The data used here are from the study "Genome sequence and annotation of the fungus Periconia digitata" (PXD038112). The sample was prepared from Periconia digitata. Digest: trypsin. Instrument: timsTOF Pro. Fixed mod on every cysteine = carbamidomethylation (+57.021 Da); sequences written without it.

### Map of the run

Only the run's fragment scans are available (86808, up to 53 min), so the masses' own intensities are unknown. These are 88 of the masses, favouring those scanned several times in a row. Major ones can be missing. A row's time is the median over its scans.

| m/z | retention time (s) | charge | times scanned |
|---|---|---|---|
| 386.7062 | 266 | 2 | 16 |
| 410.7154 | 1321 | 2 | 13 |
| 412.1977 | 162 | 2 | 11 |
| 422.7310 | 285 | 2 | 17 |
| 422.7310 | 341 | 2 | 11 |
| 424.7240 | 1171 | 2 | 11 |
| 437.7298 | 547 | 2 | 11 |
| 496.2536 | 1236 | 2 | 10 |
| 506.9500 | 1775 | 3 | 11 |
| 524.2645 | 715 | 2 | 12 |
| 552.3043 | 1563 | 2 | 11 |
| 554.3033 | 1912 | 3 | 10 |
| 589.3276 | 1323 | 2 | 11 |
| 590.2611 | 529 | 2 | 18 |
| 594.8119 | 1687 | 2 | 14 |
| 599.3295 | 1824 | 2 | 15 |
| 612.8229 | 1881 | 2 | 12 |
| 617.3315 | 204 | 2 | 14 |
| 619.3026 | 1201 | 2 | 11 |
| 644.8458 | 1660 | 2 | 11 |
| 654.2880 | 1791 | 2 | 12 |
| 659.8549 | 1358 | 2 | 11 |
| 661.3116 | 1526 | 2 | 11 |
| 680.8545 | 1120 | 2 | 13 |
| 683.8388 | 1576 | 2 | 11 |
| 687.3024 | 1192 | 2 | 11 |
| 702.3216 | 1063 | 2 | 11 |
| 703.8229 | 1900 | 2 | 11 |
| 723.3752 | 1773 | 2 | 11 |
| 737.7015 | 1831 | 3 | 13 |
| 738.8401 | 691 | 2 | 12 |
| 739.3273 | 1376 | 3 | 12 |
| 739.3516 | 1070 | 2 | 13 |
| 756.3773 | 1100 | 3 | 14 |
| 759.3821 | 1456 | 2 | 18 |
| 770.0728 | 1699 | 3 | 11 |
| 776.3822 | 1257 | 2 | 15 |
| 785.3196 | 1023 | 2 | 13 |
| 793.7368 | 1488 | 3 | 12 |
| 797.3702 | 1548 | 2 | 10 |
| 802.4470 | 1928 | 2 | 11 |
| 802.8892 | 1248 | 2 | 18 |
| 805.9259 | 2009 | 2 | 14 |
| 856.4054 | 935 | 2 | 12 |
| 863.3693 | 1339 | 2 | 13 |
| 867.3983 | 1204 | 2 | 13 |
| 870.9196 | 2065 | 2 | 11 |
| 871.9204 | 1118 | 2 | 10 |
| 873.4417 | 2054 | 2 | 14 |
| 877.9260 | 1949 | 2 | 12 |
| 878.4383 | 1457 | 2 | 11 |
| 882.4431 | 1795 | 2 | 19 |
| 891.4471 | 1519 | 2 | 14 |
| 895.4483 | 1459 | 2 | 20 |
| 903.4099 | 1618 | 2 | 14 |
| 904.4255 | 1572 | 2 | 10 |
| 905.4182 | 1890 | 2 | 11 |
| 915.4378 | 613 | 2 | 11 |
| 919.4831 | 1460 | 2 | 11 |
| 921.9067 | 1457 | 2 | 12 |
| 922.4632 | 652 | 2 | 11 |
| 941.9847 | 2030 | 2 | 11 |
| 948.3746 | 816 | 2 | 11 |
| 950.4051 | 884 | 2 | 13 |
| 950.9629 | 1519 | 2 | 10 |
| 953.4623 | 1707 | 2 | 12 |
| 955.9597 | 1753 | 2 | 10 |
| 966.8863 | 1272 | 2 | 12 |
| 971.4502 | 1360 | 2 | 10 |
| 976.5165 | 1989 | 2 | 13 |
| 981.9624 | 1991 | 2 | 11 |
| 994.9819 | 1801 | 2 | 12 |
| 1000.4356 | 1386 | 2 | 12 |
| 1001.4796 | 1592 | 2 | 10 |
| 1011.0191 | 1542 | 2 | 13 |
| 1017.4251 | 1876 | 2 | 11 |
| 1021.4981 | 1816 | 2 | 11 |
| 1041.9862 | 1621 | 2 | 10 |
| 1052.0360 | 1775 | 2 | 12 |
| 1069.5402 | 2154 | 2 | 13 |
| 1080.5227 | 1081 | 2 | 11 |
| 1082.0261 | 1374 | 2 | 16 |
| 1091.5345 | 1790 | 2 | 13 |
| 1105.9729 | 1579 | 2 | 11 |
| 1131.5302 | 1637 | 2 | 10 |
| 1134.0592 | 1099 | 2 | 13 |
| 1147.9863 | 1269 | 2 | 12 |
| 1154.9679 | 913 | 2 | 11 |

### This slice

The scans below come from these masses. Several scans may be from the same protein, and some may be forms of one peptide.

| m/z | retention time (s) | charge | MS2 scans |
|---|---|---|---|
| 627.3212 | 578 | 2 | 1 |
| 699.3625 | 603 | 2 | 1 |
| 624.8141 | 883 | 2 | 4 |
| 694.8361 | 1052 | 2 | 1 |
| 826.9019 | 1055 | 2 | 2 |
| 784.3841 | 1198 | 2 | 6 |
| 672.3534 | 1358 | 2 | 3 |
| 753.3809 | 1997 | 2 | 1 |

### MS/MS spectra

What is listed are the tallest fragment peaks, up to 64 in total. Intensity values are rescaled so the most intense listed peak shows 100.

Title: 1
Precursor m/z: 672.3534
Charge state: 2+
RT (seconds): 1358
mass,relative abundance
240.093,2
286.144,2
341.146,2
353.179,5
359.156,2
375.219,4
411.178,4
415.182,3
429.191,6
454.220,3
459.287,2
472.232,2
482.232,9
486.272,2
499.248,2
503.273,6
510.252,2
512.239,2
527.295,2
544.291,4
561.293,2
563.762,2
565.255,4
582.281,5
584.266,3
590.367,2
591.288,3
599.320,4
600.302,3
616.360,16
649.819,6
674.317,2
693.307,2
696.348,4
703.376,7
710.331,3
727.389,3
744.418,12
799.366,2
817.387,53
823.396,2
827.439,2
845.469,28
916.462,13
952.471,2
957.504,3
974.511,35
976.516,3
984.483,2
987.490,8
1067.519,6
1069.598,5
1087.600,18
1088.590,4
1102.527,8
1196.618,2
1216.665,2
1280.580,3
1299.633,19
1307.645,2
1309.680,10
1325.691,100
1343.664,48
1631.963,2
Peptide candidates: {"QQIETQLQDLK": 0.99}
From: Nucleoprotein TPR/MLP1 domain-containing protein (PDIGIT_LOCUS3805, A0A9W4U7B5)
Fragment ions: 375.22 [y3], 503.27 [y4], 616.36 [y5], 744.42 [y6], 845.47 [y7], 974.51 [y8], 1087.60 [y9], 544.29 [y9++], 499.25 [b4], 600.30 [b5], 727.39 [y6-NH3], 957.50 [y8-NH3], 1069.60 [y9-H2O], 599.32 [y10-H2O++], 240.09 [b2-NH3], 353.18 [b3-NH3], 482.23 [b4-NH3], 582.28 [b5-H2O], 710.33 [b6-H2O], 952.47 [b8-NH3], 1067.52 [b9-NH3], 341.15 [ETQ-H2O internal], 359.16 [ETQ internal]
Probably mixed in: ELDAVPEVEESK, charge 2, m/z 672.83; its peaks: 817.39 [y7], 916.46 [y8], 987.49 [y9], 1102.53 [y10]

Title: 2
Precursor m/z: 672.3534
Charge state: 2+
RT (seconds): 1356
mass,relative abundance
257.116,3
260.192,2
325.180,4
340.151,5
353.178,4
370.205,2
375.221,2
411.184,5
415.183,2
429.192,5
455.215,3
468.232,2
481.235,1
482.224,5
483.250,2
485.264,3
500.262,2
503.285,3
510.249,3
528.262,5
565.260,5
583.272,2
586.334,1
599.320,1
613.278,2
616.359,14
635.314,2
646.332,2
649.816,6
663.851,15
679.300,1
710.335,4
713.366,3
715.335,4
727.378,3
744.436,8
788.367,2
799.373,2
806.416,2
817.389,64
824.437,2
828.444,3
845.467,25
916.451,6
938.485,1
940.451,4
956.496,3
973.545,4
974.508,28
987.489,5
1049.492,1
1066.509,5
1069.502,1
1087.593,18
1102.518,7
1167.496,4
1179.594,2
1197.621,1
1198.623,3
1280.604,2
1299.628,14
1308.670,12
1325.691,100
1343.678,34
The same precursor as scan 1 and at about the same time. The peaks in common include scan 1's y3, y4, y5, y7, y8 and y9.
Peptide candidates: {"QQIETQLQDLK": 0.99}
From: Nucleoprotein TPR/MLP1 domain-containing protein (PDIGIT_LOCUS3805, A0A9W4U7B5)
Fragment ions: 260.19 [y2], 375.22 [y3], 503.29 [y4], 616.36 [y5], 744.44 [y6], 845.47 [y7], 974.51 [y8], 1087.59 [y9], 370.21 [b3], 1197.62 [b10], 485.26 [y4-H2O], 828.44 [y7-NH3], 956.50 [y8-H2O], 1198.62 [y10-NH3], 599.32 [y10-H2O++], 353.18 [b3-NH3], 481.24 [b4-H2O], 482.22 [b4-NH3], 583.27 [b5-NH3], 710.34 [b6-H2O], 1066.51 [b9-H2O], 1179.59 [b10-H2O], 663.85 [prec-NH3++]
Probably mixed in: ELDAVPEVEESK, charge 2, m/z 672.83; its peaks: 429.19 [b4], 528.26 [b5], 817.39 [y7], 916.45 [y8], 987.49 [y9], 1102.52 [y10]

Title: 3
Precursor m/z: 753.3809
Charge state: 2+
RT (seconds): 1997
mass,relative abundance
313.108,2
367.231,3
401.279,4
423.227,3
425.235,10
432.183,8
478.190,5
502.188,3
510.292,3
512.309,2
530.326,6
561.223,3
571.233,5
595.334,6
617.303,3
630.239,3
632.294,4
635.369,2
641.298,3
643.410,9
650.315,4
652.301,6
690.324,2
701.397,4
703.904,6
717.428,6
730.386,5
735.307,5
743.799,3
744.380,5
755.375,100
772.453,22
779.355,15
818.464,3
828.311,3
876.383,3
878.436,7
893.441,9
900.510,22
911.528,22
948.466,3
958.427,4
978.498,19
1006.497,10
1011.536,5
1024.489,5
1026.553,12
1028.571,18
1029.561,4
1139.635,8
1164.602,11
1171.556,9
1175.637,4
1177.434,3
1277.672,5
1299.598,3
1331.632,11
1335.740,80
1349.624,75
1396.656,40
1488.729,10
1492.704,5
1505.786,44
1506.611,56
Peptide candidates: {"ESNFQQEIELLR": 0.90}
From: Nucleoprotein TPR/MLP1 domain-containing protein (PDIGIT_LOCUS3805, A0A9W4U7B5)
Fragment ions: 530.33 [y4], 643.41 [y5], 772.45 [y6], 900.51 [y7], 1028.57 [y8], 1175.64 [y9], 478.19 [b4], 1331.63 [b11], 1011.54 [y8-NH3], 958.43 [b8-H2O], 744.38 [prec-H2O++]

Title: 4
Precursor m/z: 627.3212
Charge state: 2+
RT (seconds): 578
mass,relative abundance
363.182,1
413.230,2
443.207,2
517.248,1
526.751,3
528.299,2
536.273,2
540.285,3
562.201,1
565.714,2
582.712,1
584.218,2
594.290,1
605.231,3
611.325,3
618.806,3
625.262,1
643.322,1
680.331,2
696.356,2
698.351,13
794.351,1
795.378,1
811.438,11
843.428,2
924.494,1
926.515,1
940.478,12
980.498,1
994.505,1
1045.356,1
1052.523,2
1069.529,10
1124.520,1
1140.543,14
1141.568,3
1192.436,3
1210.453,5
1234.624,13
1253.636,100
Peptide candidates: {"LAEELSAQHQK": 0.99}
From: Nucleoprotein TPR/MLP1 domain-containing protein (PDIGIT_LOCUS3805, A0A9W4U7B5)
Fragment ions: 540.29 [y4], 611.33 [y5], 698.35 [y6], 811.44 [y7], 940.48 [y8], 1069.53 [y9], 1140.54 [y10], 443.21 [b4], 643.32 [b6], 594.29 [y5-NH3], 680.33 [y6-H2O], 526.75 [y9-NH3++], 696.36 [b7-H2O], 618.81 [prec-NH3++], 1253.64 [prec]

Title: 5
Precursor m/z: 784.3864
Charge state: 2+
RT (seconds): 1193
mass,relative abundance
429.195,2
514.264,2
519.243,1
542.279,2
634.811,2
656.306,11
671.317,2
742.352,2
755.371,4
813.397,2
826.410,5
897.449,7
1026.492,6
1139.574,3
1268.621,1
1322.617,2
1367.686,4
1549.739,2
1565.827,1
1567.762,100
Peptide candidates: {"AEVELEAAVHSADAR": 0.99}
From: Nucleoprotein TPR/MLP1 domain-containing protein (PDIGIT_LOCUS3805, A0A9W4U7B5)
Fragment ions: 519.24 [y5], 656.31 [y6], 755.37 [y7], 826.41 [y8], 897.45 [y9], 1026.49 [y10], 1139.57 [y11], 1268.62 [y12], 634.81 [y12++], 1367.69 [y13], 429.20 [b4], 542.28 [b5], 671.32 [b6], 742.35 [b7], 813.40 [b8], 1322.62 [b13], 1567.76 [prec]

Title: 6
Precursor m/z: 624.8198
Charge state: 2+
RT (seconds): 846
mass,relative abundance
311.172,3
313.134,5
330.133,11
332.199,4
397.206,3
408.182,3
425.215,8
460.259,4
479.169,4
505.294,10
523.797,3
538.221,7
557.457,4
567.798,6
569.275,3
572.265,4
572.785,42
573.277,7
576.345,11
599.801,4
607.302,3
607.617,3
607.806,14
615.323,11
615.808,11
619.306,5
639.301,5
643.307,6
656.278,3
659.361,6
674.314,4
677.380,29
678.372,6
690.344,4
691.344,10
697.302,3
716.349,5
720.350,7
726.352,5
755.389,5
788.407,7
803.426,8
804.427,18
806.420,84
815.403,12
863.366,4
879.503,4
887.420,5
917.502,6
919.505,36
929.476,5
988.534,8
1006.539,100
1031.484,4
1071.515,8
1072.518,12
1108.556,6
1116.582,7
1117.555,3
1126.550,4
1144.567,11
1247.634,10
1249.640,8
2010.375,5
Peptide candidates: {"NQSLETAATSVK": 0.99}
From: Nucleoprotein TPR/MLP1 domain-containing protein (PDIGIT_LOCUS3805, A0A9W4U7B5)
Fragment ions: 505.29 [y5], 576.35 [y6], 677.38 [y7], 806.42 [y8], 919.51 [y9], 460.26 [y9++], 1006.54 [y10], 567.80 [y11++], 572.27 [b5], 659.36 [y7-H2O], 788.41 [y8-H2O], 988.53 [y10-H2O], 1116.58 [y11-H2O], 1117.56 [y11-NH3], 425.22 [b4-H2O], 656.28 [b6-NH3], 726.35 [b7-H2O], 615.81 [prec-H2O++]

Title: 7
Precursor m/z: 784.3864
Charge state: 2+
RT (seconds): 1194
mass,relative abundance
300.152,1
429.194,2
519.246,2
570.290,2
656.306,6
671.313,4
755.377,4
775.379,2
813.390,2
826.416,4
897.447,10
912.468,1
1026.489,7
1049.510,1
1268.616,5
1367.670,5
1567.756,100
Same precursor as scan 5 and at about the same time. Recurring here: that scan's y5, y6, y7, y8, y9, y10, y12 and y13.
Peptide candidates: {"AEVELEAAVHSADAR": 0.99}
From: Nucleoprotein TPR/MLP1 domain-containing protein (PDIGIT_LOCUS3805, A0A9W4U7B5)
Fragment ions: 519.25 [y5], 656.31 [y6], 755.38 [y7], 826.42 [y8], 897.45 [y9], 1026.49 [y10], 570.29 [y11++], 1268.62 [y12], 1367.67 [y13], 300.15 [b3], 429.19 [b4], 671.31 [b6], 813.39 [b8], 912.47 [b9], 1049.51 [b10], 775.38 [prec-H2O++], 1567.76 [prec]

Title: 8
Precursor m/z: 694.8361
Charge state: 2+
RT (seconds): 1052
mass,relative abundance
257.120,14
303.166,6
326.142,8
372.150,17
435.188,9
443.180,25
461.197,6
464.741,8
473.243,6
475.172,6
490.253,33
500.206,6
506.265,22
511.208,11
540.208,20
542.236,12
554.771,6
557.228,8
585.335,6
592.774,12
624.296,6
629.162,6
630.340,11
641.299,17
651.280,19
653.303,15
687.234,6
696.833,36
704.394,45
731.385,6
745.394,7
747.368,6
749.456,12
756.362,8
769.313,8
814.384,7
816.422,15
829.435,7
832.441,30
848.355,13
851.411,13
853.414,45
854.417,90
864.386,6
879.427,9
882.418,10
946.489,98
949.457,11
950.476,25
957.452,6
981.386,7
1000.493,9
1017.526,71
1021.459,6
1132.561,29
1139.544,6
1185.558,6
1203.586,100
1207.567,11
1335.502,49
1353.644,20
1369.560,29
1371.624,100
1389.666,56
Peptide candidates: {"ANADANQTIDSLR": 0.99}
From: Nucleoprotein TPR/MLP1 domain-containing protein (PDIGIT_LOCUS3805, A0A9W4U7B5)
Fragment ions: 490.25 [y4], 704.39 [y6], 832.44 [y7], 946.49 [y8], 1017.53 [y9], 1132.56 [y10], 1203.59 [y11], 257.12 [b3], 372.15 [b4], 443.18 [b5], 557.23 [b6], 473.24 [y4-NH3], 585.34 [y5-H2O], 464.74 [y8-H2O++], 1000.49 [y9-NH3], 1185.56 [y11-H2O], 540.21 [b6-NH3], 769.31 [b8-NH3]

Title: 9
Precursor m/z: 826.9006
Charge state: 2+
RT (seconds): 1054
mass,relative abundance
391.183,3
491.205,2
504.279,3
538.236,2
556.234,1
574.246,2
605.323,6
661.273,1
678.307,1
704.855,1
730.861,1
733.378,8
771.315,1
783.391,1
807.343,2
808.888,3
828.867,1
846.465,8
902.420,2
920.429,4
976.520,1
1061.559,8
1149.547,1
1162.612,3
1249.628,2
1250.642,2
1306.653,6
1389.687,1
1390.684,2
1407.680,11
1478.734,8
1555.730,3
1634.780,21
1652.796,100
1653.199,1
Peptide candidates: {"SSATGSTSQLQTLESR": 0.99}
From: Nucleoprotein TPR/MLP1 domain-containing protein (PDIGIT_LOCUS3805, A0A9W4U7B5)
Fragment ions: 504.28 [y4], 605.32 [y5], 733.38 [y6], 846.47 [y7], 1061.56 [y9], 1162.61 [y10], 1249.63 [y11], 1306.65 [y12], 1407.68 [y13], 1478.73 [y14], 783.39 [y15++], 491.21 [b6], 807.34 [b9], 920.43 [b10], 1149.55 [b12], 1389.69 [y13-H2O], 1390.68 [y13-NH3], 730.86 [y14-H2O++], 574.25 [b7-H2O], 661.27 [b8-H2O], 902.42 [b10-H2O], 1652.80 [prec], 1250.64 [y11 13C]

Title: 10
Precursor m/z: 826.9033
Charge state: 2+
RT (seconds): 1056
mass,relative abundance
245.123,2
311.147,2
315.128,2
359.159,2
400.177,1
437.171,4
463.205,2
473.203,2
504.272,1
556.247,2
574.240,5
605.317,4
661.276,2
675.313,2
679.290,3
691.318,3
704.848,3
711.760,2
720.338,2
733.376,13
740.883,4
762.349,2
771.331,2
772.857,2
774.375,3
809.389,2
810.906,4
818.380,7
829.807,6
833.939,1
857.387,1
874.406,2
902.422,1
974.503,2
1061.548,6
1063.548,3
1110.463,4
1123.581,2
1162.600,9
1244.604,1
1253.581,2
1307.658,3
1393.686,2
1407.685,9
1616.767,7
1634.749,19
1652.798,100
Same precursor as scan 9 and at about the same time. Shared peaks include that scan's y4, y5, y6, y9, y10 and y13.
Peptide candidates: {"SSATGSTSQLQTLESR": 0.90}
From: Nucleoprotein TPR/MLP1 domain-containing protein (PDIGIT_LOCUS3805, A0A9W4U7B5)
Fragment ions: 504.27 [y4], 605.32 [y5], 733.38 [y6], 974.50 [y8], 1061.55 [y9], 1162.60 [y10], 1407.69 [y13], 679.29 [b8], 245.12 [y2-NH3], 774.38 [y15-H2O++], 473.20 [b6-H2O], 574.24 [b7-H2O], 661.28 [b8-H2O], 902.42 [b10-H2O], 1244.60 [b13-H2O], 818.38 [prec-NH3++], 1652.80 [prec]

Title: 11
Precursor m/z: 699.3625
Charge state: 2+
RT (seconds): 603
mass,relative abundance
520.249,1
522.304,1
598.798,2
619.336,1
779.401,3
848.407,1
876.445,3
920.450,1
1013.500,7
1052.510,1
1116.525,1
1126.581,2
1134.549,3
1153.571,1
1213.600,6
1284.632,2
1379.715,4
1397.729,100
Peptide candidates: {"LASLHQESANTVK": 0.99}
From: Nucleoprotein TPR/MLP1 domain-containing protein (PDIGIT_LOCUS3805, A0A9W4U7B5)
Fragment ions: 619.34 [y6], 876.45 [y8], 1013.50 [y9], 1126.58 [y10], 1213.60 [y11], 1284.63 [y12], 522.30 [b5], 779.40 [b7], 598.80 [y11-NH3++], 920.45 [b9-NH3], 1134.55 [b11-H2O], 1397.73 [prec]

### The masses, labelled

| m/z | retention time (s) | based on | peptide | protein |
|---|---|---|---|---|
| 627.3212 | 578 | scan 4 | LAEELSAQHQK | Nucleoprotein TPR/MLP1 domain-containing protein (A0A9W4U7B5) |
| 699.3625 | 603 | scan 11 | LASLHQESANTVK | Nucleoprotein TPR/MLP1 domain-containing protein (A0A9W4U7B5) |
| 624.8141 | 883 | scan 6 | NQSLETAATSVK | Nucleoprotein TPR/MLP1 domain-containing protein (A0A9W4U7B5) |
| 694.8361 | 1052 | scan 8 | ANADANQTIDSLR | Nucleoprotein TPR/MLP1 domain-containing protein (A0A9W4U7B5) |
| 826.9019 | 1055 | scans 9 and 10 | SSATGSTSQLQTLESR | Nucleoprotein TPR/MLP1 domain-containing protein (A0A9W4U7B5) |
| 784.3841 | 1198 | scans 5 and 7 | AEVELEAAVHSADAR | Nucleoprotein TPR/MLP1 domain-containing protein (A0A9W4U7B5) |
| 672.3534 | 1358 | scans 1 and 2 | QQIETQLQDLK | Nucleoprotein TPR/MLP1 domain-containing protein (A0A9W4U7B5) |
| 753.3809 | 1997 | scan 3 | ESNFQQEIELLR | Nucleoprotein TPR/MLP1 domain-containing protein (A0A9W4U7B5) |

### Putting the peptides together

- Scans 1, 2, 3, 4, 5, 6, 7, 8, 9, 10 and 11: 8 peptides of Nucleoprotein TPR/MLP1 domain-containing protein (PDIGIT_LOCUS3805, A0A9W4U7B5). These scans cover residues 58-72, 102-128, 153-163, 178-189, 192-203, 237-249 and 297-309 of its 2158 residues.